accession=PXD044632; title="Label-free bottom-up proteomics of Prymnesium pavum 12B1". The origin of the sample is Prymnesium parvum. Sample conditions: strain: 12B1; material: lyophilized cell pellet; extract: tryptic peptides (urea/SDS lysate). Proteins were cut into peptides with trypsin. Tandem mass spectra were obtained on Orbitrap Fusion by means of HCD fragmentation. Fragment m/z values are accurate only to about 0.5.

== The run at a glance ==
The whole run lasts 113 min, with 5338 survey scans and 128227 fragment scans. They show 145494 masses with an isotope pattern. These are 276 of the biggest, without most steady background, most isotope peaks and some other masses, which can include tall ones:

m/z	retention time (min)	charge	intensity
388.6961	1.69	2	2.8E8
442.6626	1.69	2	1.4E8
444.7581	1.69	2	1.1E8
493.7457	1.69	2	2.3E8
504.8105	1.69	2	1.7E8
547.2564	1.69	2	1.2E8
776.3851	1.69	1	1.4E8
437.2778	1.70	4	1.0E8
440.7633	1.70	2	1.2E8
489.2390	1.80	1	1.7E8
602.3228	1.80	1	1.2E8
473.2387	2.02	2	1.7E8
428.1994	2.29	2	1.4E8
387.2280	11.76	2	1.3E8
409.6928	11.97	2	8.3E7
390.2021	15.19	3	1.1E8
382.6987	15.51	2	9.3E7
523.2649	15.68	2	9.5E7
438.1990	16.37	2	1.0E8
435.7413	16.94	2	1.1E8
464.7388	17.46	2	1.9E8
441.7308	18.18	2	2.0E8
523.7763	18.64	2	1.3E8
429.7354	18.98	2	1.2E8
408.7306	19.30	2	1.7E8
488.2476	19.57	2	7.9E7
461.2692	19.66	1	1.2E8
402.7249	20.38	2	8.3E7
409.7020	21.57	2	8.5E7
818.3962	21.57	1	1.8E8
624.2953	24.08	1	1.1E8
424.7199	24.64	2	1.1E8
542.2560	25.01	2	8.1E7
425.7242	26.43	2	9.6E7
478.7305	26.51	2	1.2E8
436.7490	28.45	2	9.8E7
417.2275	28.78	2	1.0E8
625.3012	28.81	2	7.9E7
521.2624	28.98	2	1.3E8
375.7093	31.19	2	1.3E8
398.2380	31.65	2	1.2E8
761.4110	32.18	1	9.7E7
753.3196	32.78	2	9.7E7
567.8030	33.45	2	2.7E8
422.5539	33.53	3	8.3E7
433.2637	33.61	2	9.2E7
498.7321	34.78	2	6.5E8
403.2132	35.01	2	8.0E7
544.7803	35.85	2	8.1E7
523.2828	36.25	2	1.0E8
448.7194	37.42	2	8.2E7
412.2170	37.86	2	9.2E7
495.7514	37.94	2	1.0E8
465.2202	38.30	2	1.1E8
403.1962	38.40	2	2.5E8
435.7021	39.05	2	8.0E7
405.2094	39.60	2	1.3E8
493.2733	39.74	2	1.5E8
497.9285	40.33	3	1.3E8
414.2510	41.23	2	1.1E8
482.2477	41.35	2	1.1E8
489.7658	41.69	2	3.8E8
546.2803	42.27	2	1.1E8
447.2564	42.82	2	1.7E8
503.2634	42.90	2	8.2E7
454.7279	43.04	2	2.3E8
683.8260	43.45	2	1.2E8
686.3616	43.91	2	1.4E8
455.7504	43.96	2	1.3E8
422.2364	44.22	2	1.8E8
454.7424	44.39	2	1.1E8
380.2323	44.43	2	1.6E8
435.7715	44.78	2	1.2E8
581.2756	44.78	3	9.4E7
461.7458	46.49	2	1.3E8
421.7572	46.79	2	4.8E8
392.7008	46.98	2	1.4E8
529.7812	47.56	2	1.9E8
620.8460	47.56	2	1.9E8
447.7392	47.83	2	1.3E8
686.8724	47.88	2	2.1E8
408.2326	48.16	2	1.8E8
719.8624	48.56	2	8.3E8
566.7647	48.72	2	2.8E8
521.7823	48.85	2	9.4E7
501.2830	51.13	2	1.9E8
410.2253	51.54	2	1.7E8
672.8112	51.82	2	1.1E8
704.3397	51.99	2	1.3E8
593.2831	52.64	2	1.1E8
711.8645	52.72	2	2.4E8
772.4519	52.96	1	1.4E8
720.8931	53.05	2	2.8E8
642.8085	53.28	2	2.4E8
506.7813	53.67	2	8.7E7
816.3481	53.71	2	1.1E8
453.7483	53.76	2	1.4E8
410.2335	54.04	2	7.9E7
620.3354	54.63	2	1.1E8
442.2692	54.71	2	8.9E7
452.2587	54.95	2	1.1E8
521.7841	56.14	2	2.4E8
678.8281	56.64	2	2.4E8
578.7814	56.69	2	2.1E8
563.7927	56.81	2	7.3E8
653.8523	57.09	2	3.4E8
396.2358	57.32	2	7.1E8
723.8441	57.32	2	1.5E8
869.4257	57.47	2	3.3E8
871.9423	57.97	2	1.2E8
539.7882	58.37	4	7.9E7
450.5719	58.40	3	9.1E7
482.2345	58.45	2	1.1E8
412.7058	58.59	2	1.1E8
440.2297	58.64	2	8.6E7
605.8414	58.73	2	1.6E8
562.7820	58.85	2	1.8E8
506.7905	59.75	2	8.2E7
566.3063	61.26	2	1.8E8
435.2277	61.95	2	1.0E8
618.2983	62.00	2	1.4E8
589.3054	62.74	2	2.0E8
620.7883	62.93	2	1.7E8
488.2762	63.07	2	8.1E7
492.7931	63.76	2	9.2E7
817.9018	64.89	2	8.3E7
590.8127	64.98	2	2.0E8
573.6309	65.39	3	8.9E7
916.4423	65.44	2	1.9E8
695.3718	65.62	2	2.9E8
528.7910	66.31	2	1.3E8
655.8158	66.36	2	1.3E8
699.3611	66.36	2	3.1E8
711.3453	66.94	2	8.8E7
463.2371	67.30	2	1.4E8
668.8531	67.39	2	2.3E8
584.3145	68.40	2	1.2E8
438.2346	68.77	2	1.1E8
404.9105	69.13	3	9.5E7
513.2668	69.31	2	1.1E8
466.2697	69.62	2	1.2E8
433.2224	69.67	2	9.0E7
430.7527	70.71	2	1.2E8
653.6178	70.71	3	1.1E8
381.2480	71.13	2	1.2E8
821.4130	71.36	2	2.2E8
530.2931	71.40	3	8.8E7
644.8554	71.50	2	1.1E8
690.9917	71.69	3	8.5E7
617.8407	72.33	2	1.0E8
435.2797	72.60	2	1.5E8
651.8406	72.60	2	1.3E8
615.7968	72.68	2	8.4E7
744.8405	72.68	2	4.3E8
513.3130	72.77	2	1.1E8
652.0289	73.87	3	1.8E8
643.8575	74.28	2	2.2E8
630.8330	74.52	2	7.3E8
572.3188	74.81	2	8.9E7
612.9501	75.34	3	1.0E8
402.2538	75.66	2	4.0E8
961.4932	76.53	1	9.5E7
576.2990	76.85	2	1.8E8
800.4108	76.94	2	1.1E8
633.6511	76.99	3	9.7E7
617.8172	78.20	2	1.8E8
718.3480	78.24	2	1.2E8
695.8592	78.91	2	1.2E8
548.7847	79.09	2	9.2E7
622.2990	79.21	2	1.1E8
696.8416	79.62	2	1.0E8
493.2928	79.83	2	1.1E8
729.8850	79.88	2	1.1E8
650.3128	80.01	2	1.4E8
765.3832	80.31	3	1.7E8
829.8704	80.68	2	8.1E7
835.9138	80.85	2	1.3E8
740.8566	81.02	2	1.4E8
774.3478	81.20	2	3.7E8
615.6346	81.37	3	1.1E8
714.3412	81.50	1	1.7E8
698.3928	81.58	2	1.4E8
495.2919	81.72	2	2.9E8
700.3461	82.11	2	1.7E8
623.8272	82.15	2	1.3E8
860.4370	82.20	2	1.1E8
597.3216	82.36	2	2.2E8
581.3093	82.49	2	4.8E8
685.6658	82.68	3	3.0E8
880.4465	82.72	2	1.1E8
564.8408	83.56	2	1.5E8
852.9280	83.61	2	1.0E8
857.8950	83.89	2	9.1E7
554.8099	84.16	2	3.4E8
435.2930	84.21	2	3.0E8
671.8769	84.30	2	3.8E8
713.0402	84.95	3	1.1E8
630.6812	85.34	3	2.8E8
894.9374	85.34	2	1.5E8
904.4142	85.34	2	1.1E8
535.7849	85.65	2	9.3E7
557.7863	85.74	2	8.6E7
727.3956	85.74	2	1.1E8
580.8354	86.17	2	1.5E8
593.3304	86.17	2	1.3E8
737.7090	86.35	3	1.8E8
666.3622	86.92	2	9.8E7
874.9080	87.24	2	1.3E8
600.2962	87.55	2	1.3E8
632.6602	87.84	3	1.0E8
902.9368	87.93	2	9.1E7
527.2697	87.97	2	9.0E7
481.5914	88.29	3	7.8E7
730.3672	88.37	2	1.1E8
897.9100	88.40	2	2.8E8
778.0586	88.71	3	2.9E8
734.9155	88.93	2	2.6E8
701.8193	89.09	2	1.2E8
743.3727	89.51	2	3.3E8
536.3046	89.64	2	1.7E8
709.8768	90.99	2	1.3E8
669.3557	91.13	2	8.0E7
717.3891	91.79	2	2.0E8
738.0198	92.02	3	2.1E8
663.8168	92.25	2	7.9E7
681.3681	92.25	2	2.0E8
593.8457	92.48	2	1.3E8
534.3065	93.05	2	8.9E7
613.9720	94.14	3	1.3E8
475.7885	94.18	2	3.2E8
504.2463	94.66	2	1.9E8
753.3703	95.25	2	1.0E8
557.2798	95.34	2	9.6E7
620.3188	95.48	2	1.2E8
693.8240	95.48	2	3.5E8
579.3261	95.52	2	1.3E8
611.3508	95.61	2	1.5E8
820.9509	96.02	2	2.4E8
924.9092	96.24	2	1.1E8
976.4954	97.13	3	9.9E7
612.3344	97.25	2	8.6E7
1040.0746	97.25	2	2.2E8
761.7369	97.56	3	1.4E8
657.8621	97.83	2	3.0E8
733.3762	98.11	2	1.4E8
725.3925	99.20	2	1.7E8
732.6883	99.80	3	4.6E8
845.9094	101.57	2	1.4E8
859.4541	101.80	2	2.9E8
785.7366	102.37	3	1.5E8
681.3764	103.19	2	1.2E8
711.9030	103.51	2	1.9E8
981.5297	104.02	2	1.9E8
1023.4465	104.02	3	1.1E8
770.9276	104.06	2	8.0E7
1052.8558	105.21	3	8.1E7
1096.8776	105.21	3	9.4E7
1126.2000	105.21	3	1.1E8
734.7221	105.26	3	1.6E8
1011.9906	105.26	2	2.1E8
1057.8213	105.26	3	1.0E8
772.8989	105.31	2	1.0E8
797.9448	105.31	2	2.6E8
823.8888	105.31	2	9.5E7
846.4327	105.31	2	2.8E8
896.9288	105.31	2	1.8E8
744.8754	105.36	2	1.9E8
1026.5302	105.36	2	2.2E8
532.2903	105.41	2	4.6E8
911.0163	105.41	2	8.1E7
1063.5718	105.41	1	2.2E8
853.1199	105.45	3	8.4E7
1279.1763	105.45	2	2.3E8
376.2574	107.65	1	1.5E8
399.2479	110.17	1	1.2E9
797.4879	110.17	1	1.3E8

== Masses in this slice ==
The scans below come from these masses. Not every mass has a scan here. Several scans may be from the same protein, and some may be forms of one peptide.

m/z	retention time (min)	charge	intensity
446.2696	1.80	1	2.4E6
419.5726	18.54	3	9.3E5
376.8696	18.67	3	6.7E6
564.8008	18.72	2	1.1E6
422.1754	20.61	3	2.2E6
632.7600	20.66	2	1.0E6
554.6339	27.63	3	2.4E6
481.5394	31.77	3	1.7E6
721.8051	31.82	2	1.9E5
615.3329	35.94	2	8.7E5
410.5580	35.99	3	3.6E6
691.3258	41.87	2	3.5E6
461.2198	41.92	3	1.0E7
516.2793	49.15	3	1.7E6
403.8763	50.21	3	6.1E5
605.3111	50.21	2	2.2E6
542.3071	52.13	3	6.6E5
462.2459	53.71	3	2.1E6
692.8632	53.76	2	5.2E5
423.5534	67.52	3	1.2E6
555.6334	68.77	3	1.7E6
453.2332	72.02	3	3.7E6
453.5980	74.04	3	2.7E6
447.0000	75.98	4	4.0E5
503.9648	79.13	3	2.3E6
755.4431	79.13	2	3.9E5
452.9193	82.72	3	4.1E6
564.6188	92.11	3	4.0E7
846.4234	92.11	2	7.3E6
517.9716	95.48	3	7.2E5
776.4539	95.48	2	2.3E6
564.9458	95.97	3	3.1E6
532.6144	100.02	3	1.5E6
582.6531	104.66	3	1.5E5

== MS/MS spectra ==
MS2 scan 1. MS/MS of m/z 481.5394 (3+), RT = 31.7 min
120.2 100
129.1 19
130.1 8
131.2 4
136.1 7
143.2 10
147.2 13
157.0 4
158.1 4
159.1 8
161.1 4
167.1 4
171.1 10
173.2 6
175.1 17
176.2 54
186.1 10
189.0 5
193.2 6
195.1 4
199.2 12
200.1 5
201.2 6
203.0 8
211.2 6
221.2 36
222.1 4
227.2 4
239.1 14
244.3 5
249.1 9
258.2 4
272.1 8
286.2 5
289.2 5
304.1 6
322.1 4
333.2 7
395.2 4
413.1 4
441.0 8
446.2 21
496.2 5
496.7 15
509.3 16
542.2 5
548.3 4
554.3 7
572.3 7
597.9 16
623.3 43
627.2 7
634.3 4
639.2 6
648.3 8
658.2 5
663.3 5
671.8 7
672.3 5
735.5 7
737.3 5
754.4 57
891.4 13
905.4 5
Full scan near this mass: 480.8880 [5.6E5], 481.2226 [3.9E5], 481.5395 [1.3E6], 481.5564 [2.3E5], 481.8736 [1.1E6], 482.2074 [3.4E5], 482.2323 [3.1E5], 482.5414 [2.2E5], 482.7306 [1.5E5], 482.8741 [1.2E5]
Best hit: FTSDTHMNGYNR
P(correct): 0.99
Source protein: AP-2 complex subunit alpha (AB1Y20_018415, A0AB34JRK4)
Explained peaks: 120.2 F immonium, 136.1 Y immonium, 158.1 y1-NH3, 175.1 y1, 221.2 a2, 249.1 b2, 272.1 y2-NH3, 289.2 y2, 446.2 y7++, 496.2 b9++, 509.3 y4, 554.3 y9++, 597.9 y10++, 623.3 y5, 648.3 y11++, 737.3 y6-NH3, 754.4 y6, 891.4 y7

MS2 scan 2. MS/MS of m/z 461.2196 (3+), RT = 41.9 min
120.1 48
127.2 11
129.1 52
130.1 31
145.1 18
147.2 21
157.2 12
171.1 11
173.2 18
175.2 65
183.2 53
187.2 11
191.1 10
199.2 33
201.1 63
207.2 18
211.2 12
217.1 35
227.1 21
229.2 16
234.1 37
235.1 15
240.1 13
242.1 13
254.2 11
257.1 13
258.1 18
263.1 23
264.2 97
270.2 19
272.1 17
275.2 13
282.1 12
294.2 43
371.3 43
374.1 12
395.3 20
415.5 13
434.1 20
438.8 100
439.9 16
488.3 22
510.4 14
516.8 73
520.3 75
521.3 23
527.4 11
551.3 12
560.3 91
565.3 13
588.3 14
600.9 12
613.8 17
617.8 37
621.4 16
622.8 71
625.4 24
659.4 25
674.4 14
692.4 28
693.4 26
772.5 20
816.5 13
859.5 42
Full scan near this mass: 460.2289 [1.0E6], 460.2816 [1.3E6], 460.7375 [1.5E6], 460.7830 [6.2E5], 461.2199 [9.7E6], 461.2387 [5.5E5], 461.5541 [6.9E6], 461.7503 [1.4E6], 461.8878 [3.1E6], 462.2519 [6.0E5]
Best hit: M[+15.9949]DSGVSFDRPVR
P(correct): 0.99
Source protein: Light harvesting protein (AB1Y20_008348, A0AB34IR02)
Explained peaks: 120.1 F immonium, 157.2 y1-H2O, 175.2 y1, 263.1 b2, 264.2 y6+++ or y4++, 371.3 y3, 374.1 y10+++, 395.3 y6++, 438.8 y7++, 488.3 y8++ or b5-H2O, 510.4 y4-NH3, 516.8 y9++, 527.4 y4, 560.3 y10++, 617.8 y11++, 625.4 y5-NH3

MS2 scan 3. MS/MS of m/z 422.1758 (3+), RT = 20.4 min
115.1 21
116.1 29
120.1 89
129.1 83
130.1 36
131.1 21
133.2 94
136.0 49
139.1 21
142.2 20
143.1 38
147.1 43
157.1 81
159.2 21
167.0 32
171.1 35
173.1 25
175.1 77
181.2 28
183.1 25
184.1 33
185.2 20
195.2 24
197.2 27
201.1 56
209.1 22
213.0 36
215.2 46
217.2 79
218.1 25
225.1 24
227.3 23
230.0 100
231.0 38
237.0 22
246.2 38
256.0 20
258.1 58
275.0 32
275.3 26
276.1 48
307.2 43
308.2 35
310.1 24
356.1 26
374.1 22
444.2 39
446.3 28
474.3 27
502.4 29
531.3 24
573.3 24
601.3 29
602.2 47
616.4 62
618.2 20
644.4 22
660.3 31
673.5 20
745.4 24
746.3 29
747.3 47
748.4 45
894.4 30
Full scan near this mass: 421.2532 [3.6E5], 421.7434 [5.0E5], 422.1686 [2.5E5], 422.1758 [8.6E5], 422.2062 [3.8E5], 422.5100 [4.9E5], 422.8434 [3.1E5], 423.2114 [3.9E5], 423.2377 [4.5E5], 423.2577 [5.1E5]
Best hit: C[+57.0215]NPFGGTSHC[+57.0215]K
P(correct): 0.98
Source protein: 40S ribosomal protein S23 (AB1Y20_021097, A0AB34JIM7)
Explained peaks: 120.1 F immonium, 129.1 y1-H2O, 133.2 a1, 147.1 y1, 275.0 b2, 307.2 y2, 374.1 y7++, 444.2 y3, 531.3 y4, 746.3 y7

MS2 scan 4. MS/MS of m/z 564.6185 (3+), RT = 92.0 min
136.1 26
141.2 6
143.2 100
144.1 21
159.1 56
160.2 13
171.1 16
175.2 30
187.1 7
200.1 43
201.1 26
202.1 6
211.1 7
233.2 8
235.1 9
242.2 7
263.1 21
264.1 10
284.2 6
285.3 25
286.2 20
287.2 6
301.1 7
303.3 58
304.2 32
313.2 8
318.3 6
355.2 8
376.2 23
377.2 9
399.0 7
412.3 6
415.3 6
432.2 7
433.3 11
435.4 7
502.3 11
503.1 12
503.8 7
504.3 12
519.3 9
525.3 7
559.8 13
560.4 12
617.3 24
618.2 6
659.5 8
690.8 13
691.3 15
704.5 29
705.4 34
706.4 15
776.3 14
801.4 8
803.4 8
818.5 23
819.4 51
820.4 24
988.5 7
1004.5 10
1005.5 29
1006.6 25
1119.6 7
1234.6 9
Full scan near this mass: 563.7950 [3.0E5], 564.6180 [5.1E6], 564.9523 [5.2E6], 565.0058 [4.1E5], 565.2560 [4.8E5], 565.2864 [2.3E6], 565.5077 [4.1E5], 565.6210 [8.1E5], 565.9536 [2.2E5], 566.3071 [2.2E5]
Best hit: AAGLFDLWNGQTDKR
P(correct): 0.99
Source protein: Light harvesting protein (AB1Y20_008348, A0AB34IR02)
Explained peaks: 143.2 b2, 159.1 W immonium, 175.2 y1, 200.1 b3, 285.3 y2-H2O or a4, 303.3 y2, 313.2 b4, 502.3 y4-NH3, 503.1 y8++, 519.3 y4, 559.8 y9++, 690.8 y11++, 704.5 y6, 801.4 y7-NH3, 818.5 y7, 988.5 b9, 1004.5 y8

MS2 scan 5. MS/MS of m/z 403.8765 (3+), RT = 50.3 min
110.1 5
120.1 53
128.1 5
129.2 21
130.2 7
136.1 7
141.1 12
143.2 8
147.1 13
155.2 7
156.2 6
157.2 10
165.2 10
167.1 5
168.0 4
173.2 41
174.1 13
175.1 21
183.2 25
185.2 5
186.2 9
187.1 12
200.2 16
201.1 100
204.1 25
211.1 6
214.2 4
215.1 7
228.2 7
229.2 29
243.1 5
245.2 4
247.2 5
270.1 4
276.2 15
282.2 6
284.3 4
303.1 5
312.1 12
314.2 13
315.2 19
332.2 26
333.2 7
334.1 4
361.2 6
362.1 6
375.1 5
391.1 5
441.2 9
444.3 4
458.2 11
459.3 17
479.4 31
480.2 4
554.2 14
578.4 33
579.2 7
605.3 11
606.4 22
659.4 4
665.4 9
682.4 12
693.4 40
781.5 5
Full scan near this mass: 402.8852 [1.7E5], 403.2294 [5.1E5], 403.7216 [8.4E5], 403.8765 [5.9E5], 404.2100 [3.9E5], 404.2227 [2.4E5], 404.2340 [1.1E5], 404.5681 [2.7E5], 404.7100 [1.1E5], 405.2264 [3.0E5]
Best hit: DLEAVQLEHR
P(correct): 0.99
Source protein: PH domain-containing protein (AB1Y20_002775, A0AB34JCS0)
Explained peaks: 110.1 H immonium, 175.1 y1, 201.1 a2, 211.1 b2-H2O, 229.2 b2, 312.1 y2, 441.2 y3, 554.2 y4, 665.4 y5-NH3, 682.4 y5, 781.5 y6

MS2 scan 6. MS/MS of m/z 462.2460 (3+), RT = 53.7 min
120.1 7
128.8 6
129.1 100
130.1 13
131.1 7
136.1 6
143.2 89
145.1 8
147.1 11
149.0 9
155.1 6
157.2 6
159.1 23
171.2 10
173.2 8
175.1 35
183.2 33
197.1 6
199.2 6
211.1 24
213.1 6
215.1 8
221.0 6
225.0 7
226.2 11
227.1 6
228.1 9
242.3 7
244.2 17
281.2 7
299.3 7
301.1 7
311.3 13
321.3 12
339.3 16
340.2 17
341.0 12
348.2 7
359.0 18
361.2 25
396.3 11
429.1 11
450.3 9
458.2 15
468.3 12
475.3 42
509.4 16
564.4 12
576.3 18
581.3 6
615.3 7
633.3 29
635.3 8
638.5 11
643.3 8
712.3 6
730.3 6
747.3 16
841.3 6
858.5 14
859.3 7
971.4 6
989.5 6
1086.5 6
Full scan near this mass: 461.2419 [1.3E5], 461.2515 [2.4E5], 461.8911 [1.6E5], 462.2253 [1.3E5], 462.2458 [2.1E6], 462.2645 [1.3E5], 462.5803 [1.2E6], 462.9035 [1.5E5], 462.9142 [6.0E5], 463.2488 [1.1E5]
Best hit: GLKPLENGTNWR
P(correct): 0.99
Source protein: Uncharacterized protein (AB1Y20_020563, A0AB34JU10)
Explained peaks: 143.2 a2, 157.2 y1-H2O, 159.1 W immonium, 171.2 b2, 175.1 y1, 281.2 b3-H2O, 299.3 b3, 361.2 y2, 396.3 b4, 458.2 y3-NH3, 475.3 y3, 509.4 b5, 576.3 y4, 615.3 y5-H2O, 633.3 y5, 638.5 b6, 730.3 y6-NH3, 747.3 y6, 989.5 y8, 1086.5 y9

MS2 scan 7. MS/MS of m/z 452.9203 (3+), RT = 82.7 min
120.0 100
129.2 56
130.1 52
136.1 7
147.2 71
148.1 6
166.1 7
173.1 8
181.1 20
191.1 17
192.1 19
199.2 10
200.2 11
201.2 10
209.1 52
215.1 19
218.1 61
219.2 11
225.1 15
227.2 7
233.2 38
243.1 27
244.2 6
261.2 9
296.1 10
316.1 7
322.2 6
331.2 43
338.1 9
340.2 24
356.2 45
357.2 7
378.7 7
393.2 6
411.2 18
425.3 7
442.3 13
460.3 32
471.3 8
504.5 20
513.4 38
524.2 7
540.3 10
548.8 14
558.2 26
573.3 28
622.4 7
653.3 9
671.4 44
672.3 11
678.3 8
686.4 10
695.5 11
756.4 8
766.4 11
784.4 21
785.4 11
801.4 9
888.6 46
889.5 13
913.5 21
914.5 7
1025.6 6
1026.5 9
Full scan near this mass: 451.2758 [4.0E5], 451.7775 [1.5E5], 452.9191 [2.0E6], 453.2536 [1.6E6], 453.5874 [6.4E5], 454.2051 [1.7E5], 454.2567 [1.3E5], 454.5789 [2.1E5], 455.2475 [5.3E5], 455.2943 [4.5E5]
Best hit: LFAHSDILELAK
P(correct): 0.99
Source protein: ornithine carbamoyltransferase (AB1Y20_003734, A0AB34J7E8)
Explained peaks: 120.0 F immonium, 129.2 y1-H2O, 147.2 y1, 166.1 y3++, 200.2 y2-H2O, 218.1 y2, 233.2 a2, 243.1 b2-H2O, 261.2 b2, 331.2 y3, 442.3 y4-H2O, 460.3 y4, 513.4 y9++, 548.8 y10++, 573.3 y5, 622.4 y11++, 653.3 b6-H2O, 671.4 b6, 672.3 b6 isotope, 686.4 y6, 766.4 b7-H2O, 784.4 b7, 785.4 b7 isotope, 801.4 y7, 888.6 y8, 889.5 y8 isotope, 1025.6 y9, 1026.5 b9

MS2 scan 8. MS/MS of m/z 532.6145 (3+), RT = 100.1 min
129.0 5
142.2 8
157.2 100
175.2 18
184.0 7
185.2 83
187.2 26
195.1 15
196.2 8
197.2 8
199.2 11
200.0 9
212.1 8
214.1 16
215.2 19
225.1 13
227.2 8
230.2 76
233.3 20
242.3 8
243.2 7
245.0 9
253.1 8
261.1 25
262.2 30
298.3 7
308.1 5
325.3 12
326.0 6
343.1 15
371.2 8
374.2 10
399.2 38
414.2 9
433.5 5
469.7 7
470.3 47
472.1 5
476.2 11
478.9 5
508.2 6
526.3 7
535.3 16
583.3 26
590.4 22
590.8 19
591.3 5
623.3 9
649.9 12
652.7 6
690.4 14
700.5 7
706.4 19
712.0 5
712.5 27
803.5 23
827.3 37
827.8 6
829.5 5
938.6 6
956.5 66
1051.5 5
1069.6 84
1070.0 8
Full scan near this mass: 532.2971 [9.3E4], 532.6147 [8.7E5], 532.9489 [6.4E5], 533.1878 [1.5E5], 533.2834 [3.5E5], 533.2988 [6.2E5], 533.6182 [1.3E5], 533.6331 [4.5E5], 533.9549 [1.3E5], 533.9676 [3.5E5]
Best hit: ALITQLEDELAHSR
P(correct): 0.99
Source protein: Uncharacterized protein (AB1Y20_008040, A0AB34ITG7)
Explained peaks: 157.2 a2 or y1-H2O, 175.2 y1, 185.2 b2, 262.2 y2, 298.3 b3, 399.2 y3, 414.2 y7++, 470.3 y4, 478.9 y8++, 535.3 y9++, 583.3 y5, 590.4 b11-H2O++ or y10-H2O++, 623.3 b6-NH3, 649.9 y11++, 706.4 y12++, 712.5 y6, 827.3 y7, 956.5 y8, 1069.6 y9

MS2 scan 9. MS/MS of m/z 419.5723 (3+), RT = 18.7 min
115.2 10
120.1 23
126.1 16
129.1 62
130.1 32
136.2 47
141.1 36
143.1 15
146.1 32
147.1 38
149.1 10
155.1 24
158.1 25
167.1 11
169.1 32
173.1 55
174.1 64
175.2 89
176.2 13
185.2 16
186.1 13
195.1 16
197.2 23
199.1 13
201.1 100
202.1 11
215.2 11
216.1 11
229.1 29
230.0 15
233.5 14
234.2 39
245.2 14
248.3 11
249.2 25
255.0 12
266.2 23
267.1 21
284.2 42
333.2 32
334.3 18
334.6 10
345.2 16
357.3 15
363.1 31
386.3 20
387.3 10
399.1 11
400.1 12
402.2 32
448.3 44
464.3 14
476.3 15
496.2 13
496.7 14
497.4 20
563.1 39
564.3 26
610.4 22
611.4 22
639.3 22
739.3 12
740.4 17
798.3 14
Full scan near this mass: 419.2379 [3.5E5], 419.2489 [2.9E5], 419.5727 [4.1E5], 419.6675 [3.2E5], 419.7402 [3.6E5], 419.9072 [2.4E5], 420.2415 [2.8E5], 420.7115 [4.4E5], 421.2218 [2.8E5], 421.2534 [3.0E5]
Best hit: PAPPPPSAAAKPR
P(correct): 0.90
Source protein: Cysteinyl-tRNA ligase anticodon binding domain-containing protein (AB1Y20_007417, A0AB34IW13)
Explained peaks: 141.1 a2, 158.1 y1-NH3, 169.1 b2, 175.2 y1, 234.2 y7+++, 266.2 b3, 345.2 b4-H2O, 363.1 b4, 399.1 y8++, 400.1 y3, 448.3 y9++

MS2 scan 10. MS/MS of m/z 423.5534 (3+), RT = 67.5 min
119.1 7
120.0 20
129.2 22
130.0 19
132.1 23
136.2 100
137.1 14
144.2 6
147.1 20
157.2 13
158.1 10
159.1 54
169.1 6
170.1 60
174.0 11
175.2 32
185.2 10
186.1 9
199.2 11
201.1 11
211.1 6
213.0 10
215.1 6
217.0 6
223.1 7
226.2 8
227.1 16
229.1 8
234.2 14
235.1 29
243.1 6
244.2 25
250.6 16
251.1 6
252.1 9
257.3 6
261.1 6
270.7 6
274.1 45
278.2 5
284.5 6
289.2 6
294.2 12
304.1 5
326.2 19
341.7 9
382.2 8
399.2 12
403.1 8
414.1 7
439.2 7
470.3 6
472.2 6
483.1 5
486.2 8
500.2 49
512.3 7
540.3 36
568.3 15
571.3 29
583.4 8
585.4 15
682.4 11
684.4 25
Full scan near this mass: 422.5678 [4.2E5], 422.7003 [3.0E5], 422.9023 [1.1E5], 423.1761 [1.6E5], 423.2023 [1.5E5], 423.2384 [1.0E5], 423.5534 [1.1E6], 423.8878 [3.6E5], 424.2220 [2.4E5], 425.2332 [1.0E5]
Best hit: WFNHLAPEVR
P(correct): 0.99
Source protein: Uncharacterized protein (AB1Y20_020984, A0AB34JKS7)
Explained peaks: 120.0 F immonium, 159.1 W immonium, 175.2 y1, 250.6 y4++, 274.1 y2, 403.1 y3, 500.2 y4, 568.3 b4-NH3, 571.3 y5, 585.4 b4, 684.4 y6

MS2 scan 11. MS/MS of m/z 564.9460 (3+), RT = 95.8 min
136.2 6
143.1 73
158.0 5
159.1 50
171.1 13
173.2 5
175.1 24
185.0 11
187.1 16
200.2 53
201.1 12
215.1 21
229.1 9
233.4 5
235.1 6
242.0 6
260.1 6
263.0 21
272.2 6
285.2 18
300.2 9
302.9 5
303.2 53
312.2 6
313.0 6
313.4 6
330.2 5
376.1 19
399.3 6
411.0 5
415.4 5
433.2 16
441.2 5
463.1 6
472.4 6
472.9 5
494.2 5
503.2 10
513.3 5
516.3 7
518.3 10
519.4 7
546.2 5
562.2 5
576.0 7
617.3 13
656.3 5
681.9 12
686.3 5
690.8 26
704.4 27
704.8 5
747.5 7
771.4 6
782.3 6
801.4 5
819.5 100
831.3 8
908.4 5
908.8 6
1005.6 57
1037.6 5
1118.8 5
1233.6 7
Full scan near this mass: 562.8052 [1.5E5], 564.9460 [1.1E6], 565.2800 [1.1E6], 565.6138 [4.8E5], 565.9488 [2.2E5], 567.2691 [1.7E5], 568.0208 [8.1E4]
Against scan 4, this peptide measures about 0.98 Da heavier. The peaks in common include scan 4's b2, b3, b4, y1, y2, y6, y8++ and y11++.
Best hit: AAGLFDLWN[+0.9840]GQTDKR
P(correct): 0.99
Source protein: Light harvesting protein (AB1Y20_008348, A0AB34IR02)
Explained peaks: 143.1 b2, 159.1 W immonium, 175.1 y1, 200.2 b3, 285.2 y2-H2O or a4, 303.2 y2, 313.4 b4, 503.2 y8++, 617.3 y10++, 681.9 y11-H2O++, 690.8 y11++, 704.4 y6, 747.5 y12++, 819.5 y7, 1005.6 y8, 1233.6 y10

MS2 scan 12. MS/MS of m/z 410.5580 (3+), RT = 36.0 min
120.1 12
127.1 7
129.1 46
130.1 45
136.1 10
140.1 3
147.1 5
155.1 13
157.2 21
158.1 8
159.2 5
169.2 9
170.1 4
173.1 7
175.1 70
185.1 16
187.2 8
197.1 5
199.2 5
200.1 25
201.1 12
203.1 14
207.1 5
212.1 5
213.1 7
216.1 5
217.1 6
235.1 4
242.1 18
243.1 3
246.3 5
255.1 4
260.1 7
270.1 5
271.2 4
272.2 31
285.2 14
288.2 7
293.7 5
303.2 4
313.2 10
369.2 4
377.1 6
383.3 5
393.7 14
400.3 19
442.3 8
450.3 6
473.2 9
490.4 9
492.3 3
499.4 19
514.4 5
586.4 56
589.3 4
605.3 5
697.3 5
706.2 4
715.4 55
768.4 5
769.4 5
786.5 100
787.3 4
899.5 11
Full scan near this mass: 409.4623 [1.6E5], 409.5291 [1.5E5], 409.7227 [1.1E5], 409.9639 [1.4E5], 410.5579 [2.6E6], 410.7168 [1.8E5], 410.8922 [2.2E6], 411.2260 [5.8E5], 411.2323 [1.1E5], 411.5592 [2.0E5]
Best hit: MAGAIAESVKPR
P(correct): 0.99
Source protein: Chalcone isomerase domain-containing protein (AB1Y20_022350, A0AB34JJA0)
Explained peaks: 175.1 y1, 185.1 b2-H2O, 203.1 b2, 242.1 b3-H2O, 260.1 b3, 272.2 y2, 293.7 y5++, 313.2 b4-H2O, 383.3 y3-NH3, 393.7 y7++, 400.3 y3, 450.3 y8++, 499.4 y4, 514.4 y10++, 586.4 y5, 715.4 y6, 768.4 y7-H2O, 769.4 y7-NH3, 786.5 y7, 899.5 y8

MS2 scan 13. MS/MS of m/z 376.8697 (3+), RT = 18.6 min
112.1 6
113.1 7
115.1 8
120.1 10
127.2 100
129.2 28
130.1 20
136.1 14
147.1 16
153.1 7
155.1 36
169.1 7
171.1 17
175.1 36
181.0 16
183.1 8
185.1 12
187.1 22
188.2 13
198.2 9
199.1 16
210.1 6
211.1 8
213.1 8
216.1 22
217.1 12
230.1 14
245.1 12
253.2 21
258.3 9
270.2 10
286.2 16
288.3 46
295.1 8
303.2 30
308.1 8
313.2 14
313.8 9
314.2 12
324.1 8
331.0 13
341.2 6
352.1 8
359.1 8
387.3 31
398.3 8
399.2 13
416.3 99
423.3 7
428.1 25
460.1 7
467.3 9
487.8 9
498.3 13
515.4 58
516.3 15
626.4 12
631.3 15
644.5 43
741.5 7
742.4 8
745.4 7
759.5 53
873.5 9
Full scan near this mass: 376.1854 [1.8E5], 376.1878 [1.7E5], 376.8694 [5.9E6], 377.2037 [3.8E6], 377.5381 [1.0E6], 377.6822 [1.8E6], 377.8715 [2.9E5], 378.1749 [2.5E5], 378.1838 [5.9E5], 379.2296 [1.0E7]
Best hit: GPTNDEVLRK
P(correct): 0.99
Source protein: Uncharacterized protein (AB1Y20_009391, A0AB34K3Q1)
Explained peaks: 127.2 a2, 147.1 y1, 155.1 b2, 258.3 y4++, 303.2 y2, 352.1 b4-H2O, 398.3 y3-H2O, 399.2 y3-NH3, 416.3 y3, 487.8 y8++, 498.3 y4-NH3, 515.4 y4, 516.3 y4 isotope, 626.4 y5-H2O, 644.5 y5, 741.5 y6-H2O, 742.4 y6-NH3, 759.5 y6, 873.5 y7

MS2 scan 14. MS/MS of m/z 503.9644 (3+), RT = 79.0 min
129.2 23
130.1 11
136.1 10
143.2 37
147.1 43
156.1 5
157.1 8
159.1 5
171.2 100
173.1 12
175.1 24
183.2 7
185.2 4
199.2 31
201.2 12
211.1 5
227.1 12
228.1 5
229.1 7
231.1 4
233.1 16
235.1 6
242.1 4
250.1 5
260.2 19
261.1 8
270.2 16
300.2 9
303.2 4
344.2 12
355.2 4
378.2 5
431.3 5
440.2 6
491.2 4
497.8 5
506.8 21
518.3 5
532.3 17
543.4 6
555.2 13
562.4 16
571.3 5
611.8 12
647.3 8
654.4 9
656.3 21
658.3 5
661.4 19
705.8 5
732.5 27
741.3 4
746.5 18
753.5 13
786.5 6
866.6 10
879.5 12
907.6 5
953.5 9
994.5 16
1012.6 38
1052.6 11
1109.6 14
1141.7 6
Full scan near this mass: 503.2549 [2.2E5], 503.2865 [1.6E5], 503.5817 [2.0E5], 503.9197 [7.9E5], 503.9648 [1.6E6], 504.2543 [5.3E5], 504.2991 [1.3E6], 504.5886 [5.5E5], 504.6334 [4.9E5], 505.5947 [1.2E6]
Best hit: VVGIEPEKDLAVLK
P(correct): 0.99
Source protein: PDZ domain-containing protein (AB1Y20_000317, A0AB34K522)
Explained peaks: 147.1 y1, 171.2 a2, 199.2 b2, 242.1 y2-H2O, 260.2 y2, 506.8 y9++, 543.4 y5, 562.4 y10-H2O++, 571.3 y10++, 656.3 y12++, 658.3 y6, 705.8 y13++, 786.5 y7, 1012.6 y9, 1141.7 y10

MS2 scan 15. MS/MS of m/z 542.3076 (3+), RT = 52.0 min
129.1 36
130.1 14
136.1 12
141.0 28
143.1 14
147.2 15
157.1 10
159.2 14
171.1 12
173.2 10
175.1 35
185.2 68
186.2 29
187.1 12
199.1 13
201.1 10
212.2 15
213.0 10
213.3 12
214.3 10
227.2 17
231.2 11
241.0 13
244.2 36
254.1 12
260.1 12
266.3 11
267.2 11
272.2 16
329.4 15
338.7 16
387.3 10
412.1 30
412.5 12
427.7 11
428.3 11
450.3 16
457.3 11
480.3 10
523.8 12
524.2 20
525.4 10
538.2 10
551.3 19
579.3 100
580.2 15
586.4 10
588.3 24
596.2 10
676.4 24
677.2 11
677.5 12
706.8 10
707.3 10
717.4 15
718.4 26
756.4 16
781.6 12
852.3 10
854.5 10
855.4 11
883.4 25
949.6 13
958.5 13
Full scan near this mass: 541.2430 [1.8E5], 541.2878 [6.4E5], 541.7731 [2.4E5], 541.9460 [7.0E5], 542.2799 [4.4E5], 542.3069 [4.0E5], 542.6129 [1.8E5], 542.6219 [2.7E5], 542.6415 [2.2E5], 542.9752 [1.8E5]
Best hit: RPPVEPPAGGAALPAPK
P(correct): 0.99
Source protein: Cysteinyl-tRNA ligase anticodon binding domain-containing protein (AB1Y20_007417, A0AB34IW13)
Explained peaks: 129.1 y1-H2O or a1, 147.2 y1, 227.2 y2-NH3, 244.2 y2, 254.1 b2, 338.7 b6++, 387.3 b7++, 412.1 y4, 450.3 b4, 523.8 y12++, 525.4 y5, 579.3 b5, 580.2 b5 isotope, 588.3 y13++, 676.4 b6, 756.4 b7-NH3, 949.6 y11, 958.5 b10

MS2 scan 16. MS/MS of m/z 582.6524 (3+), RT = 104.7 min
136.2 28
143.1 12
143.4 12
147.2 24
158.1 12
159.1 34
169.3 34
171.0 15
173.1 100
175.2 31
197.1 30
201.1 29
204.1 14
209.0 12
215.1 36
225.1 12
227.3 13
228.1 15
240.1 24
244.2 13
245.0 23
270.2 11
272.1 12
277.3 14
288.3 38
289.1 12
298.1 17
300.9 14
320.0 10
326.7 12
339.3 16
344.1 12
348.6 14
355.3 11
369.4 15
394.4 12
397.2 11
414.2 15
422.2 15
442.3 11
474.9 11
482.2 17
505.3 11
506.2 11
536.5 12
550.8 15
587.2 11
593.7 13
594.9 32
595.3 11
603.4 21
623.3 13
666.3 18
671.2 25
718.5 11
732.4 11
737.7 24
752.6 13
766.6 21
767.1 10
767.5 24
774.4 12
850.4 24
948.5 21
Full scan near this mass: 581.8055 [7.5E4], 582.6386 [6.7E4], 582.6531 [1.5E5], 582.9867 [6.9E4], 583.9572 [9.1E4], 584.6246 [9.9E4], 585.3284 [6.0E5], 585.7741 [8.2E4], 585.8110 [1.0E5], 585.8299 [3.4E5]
Best hit: EIEGEPAAVLALALHGR
P(correct): 0.99
Source protein: Uncharacterized protein (AB1Y20_008040, A0AB34ITG7)
Explained peaks: 158.1 y1-NH3, 175.2 y1, 215.1 a2, 225.1 b2-H2O, 277.3 y5++, 344.1 a3, 369.4 y3 or y7++, 482.2 y4, 505.3 b10++, 594.9 y12++, 666.3 y6, 752.6 y15++, 850.4 y8

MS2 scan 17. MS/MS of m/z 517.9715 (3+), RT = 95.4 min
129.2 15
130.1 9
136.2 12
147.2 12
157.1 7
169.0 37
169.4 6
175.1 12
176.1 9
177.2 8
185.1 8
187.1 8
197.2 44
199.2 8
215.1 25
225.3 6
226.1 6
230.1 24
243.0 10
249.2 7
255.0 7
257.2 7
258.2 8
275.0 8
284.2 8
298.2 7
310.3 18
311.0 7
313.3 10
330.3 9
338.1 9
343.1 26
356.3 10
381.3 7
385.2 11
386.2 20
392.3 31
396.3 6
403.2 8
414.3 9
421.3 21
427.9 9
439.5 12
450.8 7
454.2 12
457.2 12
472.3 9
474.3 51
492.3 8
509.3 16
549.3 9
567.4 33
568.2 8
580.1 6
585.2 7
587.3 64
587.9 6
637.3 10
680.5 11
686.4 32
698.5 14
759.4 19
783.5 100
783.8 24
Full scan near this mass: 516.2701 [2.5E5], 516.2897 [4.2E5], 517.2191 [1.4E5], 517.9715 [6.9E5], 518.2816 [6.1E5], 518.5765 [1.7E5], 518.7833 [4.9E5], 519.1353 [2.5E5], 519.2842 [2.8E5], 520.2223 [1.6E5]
Best hit: ELITQLAPVLAQQK
P(correct): 0.99
Source protein: Uncharacterized protein (AB1Y20_020563, A0AB34JU10)
Explained peaks: 147.2 y1, 215.1 a2, 257.2 y2-H2O, 258.2 y2-NH3, 356.3 b3, 385.2 b7++ or y3-H2O, 386.2 y3-NH3, 392.3 y7++, 403.2 y3, 427.9 y8++, 457.2 b4 or y4-NH3, 474.3 y4, 567.4 b5-H2O, 585.2 b5, 587.3 y5, 680.5 b6-H2O, 686.4 y6, 698.5 b6, 783.5 y7

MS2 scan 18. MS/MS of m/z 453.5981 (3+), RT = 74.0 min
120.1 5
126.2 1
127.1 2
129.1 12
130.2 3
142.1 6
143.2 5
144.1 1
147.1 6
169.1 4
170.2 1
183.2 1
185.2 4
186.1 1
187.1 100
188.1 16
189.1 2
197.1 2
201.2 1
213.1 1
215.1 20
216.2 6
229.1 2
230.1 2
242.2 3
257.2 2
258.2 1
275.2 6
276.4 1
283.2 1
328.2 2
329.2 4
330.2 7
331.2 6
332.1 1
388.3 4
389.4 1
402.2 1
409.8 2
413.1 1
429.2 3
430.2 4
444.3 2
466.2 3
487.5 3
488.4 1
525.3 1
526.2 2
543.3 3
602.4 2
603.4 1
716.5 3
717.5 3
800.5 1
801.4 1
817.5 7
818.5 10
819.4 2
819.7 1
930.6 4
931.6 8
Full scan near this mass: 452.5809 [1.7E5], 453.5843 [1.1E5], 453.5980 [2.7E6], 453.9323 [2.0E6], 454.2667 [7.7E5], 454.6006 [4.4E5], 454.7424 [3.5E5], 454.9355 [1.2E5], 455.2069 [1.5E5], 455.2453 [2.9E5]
Best hit: TLDVLTNDVLKK
P(correct): 0.99
Source protein: fructose-bisphosphatase (AB1Y20_004651, A0AB34IX64)
Explained peaks: 129.1 y1-H2O, 147.1 y1, 187.1 a2, 215.1 b2, 275.2 y2, 330.2 b3, 388.3 y3, 389.4 y3 isotope, 429.2 b4, 487.5 y4, 488.4 y4 isotope, 716.5 y6, 817.5 y7, 930.6 y8

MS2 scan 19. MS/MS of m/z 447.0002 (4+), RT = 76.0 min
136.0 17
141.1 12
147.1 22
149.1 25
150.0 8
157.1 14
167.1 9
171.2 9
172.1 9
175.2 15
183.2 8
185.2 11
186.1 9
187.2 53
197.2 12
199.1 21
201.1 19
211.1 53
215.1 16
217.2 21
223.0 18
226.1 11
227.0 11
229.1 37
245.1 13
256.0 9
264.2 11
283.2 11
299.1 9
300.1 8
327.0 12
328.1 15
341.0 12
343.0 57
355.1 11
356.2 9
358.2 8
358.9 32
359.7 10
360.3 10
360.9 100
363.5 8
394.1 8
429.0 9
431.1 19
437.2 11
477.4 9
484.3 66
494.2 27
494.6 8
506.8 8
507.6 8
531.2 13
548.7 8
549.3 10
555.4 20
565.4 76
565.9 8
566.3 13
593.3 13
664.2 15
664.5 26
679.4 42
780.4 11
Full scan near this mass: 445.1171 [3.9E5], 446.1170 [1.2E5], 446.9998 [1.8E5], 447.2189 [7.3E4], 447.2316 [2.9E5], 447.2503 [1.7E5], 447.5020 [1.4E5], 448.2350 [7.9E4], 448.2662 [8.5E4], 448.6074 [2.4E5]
Best hit: no confident match

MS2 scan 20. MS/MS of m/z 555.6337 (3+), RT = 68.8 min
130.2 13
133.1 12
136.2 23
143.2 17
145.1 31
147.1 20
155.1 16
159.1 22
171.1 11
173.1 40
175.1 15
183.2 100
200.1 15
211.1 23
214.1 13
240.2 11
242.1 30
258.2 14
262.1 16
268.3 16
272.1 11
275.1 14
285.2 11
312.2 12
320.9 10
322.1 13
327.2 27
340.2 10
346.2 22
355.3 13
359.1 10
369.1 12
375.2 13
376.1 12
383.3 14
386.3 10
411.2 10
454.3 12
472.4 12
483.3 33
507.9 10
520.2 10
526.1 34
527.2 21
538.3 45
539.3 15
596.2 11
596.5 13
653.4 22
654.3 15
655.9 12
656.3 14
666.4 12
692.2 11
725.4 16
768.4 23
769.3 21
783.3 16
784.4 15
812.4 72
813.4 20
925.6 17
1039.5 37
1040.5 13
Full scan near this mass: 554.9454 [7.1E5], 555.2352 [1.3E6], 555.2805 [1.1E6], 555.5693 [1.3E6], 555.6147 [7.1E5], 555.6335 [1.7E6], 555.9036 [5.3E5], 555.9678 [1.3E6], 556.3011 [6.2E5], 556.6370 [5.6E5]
Best hit: SGPITAVNISELHAQK
P(correct): 0.99
Source protein: Cysteinyl-tRNA ligase anticodon binding domain-containing protein (AB1Y20_007417, A0AB34IW13)
Explained peaks: 145.1 b2, 147.1 y1, 214.1 a3, 242.1 b3, 258.2 y2-NH3, 275.1 y2, 327.2 a4, 346.2 y3, 355.3 b4, 483.3 y4, 520.2 y9++, 655.9 y12++, 725.4 y6, 812.4 y7, 813.4 y7 isotope, 925.6 y8, 1039.5 y9, 1040.5 y9 isotope

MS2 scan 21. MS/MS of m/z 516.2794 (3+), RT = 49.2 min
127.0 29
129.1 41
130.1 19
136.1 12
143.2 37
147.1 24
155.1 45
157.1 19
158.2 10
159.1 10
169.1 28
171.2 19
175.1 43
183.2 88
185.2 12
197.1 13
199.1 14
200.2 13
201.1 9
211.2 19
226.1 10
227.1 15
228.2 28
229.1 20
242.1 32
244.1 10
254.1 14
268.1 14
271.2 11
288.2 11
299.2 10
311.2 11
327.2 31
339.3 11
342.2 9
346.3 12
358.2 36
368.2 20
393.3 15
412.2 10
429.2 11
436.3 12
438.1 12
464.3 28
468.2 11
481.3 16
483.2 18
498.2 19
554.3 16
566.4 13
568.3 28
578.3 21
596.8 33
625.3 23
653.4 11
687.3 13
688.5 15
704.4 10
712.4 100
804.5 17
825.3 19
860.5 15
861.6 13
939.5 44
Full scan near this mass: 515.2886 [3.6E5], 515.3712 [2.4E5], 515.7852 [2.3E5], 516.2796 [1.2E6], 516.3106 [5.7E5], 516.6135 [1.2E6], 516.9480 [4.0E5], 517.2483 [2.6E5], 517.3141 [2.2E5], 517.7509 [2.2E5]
Best hit: SGPIGPVNISAAHAQK
P(correct): 0.99
Source protein: Cysteinyl-tRNA ligase anticodon binding domain-containing protein (AB1Y20_007417, A0AB34IW13)
Explained peaks: 127.0 b2-H2O, 129.1 y1-H2O, 147.1 y1, 242.1 b3, 327.2 a4, 346.3 y3, 412.2 b5, 483.2 y4, 554.3 y5, 568.3 y11++, 596.8 y12++, 625.3 y6, 653.4 y13++, 704.4 b8-H2O, 712.4 y7, 939.5 y9

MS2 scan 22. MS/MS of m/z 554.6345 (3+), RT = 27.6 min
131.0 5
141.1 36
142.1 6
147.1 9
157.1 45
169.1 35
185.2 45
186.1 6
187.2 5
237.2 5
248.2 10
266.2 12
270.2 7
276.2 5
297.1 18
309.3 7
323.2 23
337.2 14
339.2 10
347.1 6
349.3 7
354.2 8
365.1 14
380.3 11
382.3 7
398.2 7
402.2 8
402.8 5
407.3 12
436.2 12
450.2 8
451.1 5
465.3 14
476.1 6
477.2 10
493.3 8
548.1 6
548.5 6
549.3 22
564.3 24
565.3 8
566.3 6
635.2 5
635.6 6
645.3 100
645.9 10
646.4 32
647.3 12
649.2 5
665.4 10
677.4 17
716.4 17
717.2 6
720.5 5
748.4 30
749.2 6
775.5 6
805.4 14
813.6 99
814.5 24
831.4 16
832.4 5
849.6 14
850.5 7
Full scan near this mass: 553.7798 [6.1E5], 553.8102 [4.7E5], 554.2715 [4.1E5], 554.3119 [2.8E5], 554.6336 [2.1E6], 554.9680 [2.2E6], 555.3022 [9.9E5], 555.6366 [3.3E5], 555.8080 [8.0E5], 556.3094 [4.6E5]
Best hit: LAAGHVQATPAPAQTTK
P(correct): 0.99
Source protein: PCI domain-containing protein (AB1Y20_010782, A0AB34IPH6)
Explained peaks: 147.1 y1, 157.1 a2, 185.2 b2, 248.2 y2, 323.2 y6++, 339.2 b7++, 349.3 y3, 407.3 y8++, 450.2 b5, 477.2 y4, 493.3 y10++ or y15+++, 549.3 b6, 645.3 y6, 677.4 b7, 716.4 y7, 717.2 y7 isotope, 748.4 b8, 813.6 y8, 814.5 y8 isotope, 849.6 b9, 850.5 b9 isotope

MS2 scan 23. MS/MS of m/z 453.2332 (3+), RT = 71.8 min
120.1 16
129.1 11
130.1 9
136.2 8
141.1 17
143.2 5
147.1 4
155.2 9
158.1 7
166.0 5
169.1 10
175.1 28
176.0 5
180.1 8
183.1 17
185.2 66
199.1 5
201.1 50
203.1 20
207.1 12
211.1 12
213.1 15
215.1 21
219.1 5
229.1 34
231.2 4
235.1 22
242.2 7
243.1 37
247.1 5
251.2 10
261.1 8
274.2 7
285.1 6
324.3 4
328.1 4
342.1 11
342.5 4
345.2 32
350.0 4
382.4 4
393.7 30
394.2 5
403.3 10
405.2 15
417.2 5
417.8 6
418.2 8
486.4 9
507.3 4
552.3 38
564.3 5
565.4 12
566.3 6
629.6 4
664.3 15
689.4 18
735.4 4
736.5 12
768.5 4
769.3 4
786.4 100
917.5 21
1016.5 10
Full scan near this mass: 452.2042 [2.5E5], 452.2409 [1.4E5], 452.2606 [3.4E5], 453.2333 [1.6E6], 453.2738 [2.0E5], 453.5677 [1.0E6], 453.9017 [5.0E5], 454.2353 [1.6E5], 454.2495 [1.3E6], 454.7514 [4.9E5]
Best hit: VLEVMPHFTER
P(correct): 0.99
Source protein: AP-2 complex subunit alpha (AB1Y20_018415, A0AB34JRK4)
Explained peaks: 120.1 F immonium, 158.1 y1-NH3, 175.1 y1, 185.2 a2, 203.1 y3++, 213.1 b2, 324.3 b3-H2O, 342.1 b3, 345.2 y5++, 393.7 y6++, 405.2 y3, 552.3 y4, 564.3 y9-H2O++, 689.4 y5, 786.4 y6, 917.5 y7, 1016.5 y8

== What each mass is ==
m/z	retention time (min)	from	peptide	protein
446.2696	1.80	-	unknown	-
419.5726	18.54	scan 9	PAPPPPSAAAKPR	Cysteinyl-tRNA ligase anticodon binding domain-containing protein (A0AB34IW13)
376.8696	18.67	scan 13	GPTNDEVLRK	Uncharacterized protein (A0AB34K3Q1)
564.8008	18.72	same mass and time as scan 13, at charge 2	GPTNDEVLRK	Uncharacterized protein (A0AB34K3Q1)
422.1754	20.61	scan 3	C[+57.0215]NPFGGTSHC[+57.0215]K	40S ribosomal protein S23 (A0AB34JIM7)
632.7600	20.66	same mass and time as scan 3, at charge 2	C[+57.0215]NPFGGTSHC[+57.0215]K	40S ribosomal protein S23 (A0AB34JIM7)
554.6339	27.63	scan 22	LAAGHVQATPAPAQTTK	PCI domain-containing protein (A0AB34IPH6)
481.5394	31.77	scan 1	FTSDTHMNGYNR	AP-2 complex subunit alpha (A0AB34JRK4)
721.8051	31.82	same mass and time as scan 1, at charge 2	FTSDTHMNGYNR	AP-2 complex subunit alpha (A0AB34JRK4)
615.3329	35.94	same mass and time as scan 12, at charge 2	MAGAIAESVKPR	Chalcone isomerase domain-containing protein (A0AB34JJA0)
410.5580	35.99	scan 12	MAGAIAESVKPR	Chalcone isomerase domain-containing protein (A0AB34JJA0)
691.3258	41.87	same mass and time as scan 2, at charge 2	M[+15.9949]DSGVSFDRPVR	Light harvesting protein (A0AB34IR02)
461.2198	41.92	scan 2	M[+15.9949]DSGVSFDRPVR	Light harvesting protein (A0AB34IR02)
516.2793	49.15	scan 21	SGPIGPVNISAAHAQK	Cysteinyl-tRNA ligase anticodon binding domain-containing protein (A0AB34IW13)
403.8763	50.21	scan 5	DLEAVQLEHR	PH domain-containing protein (A0AB34JCS0)
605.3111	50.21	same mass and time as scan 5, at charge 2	DLEAVQLEHR	PH domain-containing protein (A0AB34JCS0)
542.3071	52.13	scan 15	RPPVEPPAGGAALPAPK	Cysteinyl-tRNA ligase anticodon binding domain-containing protein (A0AB34IW13)
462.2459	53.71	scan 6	GLKPLENGTNWR	Uncharacterized protein (A0AB34JU10)
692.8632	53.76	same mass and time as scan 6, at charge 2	GLKPLENGTNWR	Uncharacterized protein (A0AB34JU10)
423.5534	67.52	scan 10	WFNHLAPEVR	Uncharacterized protein (A0AB34JKS7)
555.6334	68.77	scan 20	SGPITAVNISELHAQK	Cysteinyl-tRNA ligase anticodon binding domain-containing protein (A0AB34IW13)
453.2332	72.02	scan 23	VLEVMPHFTER	AP-2 complex subunit alpha (A0AB34JRK4)
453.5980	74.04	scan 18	TLDVLTNDVLKK	fructose-bisphosphatase (A0AB34IX64)
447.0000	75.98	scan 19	unknown	-
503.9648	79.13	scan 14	VVGIEPEKDLAVLK	PDZ domain-containing protein (A0AB34K522)
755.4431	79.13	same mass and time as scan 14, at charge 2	VVGIEPEKDLAVLK	PDZ domain-containing protein (A0AB34K522)
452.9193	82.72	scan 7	LFAHSDILELAK	ornithine carbamoyltransferase (A0AB34J7E8)
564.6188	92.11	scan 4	AAGLFDLWNGQTDKR	Light harvesting protein (A0AB34IR02)
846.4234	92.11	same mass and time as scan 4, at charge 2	AAGLFDLWNGQTDKR	Light harvesting protein (A0AB34IR02)
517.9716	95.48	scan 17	ELITQLAPVLAQQK	Uncharacterized protein (A0AB34JU10)
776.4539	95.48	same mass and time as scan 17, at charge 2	ELITQLAPVLAQQK	Uncharacterized protein (A0AB34JU10)
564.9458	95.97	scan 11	AAGLFDLWN[+0.9840]GQTDKR	Light harvesting protein (A0AB34IR02)
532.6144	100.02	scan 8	ALITQLEDELAHSR	Uncharacterized protein (A0AB34ITG7)
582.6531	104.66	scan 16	EIEGEPAAVLALALHGR	Uncharacterized protein (A0AB34ITG7)

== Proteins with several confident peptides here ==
- Scans 1 and 23: 2 peptides of AP-2 complex subunit alpha (AB1Y20_018415, A0AB34JRK4). These scans cover residues 37-48 and 586-596 of its 987 residues.
- Scans 2, 4 and 11: 2 peptides of Light harvesting protein (AB1Y20_008348, A0AB34IR02). These scans cover residues 28-39 and 170-184 of its 240 residues.
- Scans 6 and 17: 2 peptides of Uncharacterized protein (AB1Y20_020563, A0AB34JU10). These scans cover residues 189-200 and 222-235 of its 278 residues.
- Scans 8 and 16: 2 peptides of Uncharacterized protein (AB1Y20_008040, A0AB34ITG7). These scans cover residues 299-312 and 354-370 of its 935 residues.
- Scans 9, 15, 20 and 21: 4 peptides of Cysteinyl-tRNA ligase anticodon binding domain-containing protein (AB1Y20_007417, A0AB34IW13). These scans cover residues 558-587, 645-660 and 721-736 of its 961 residues.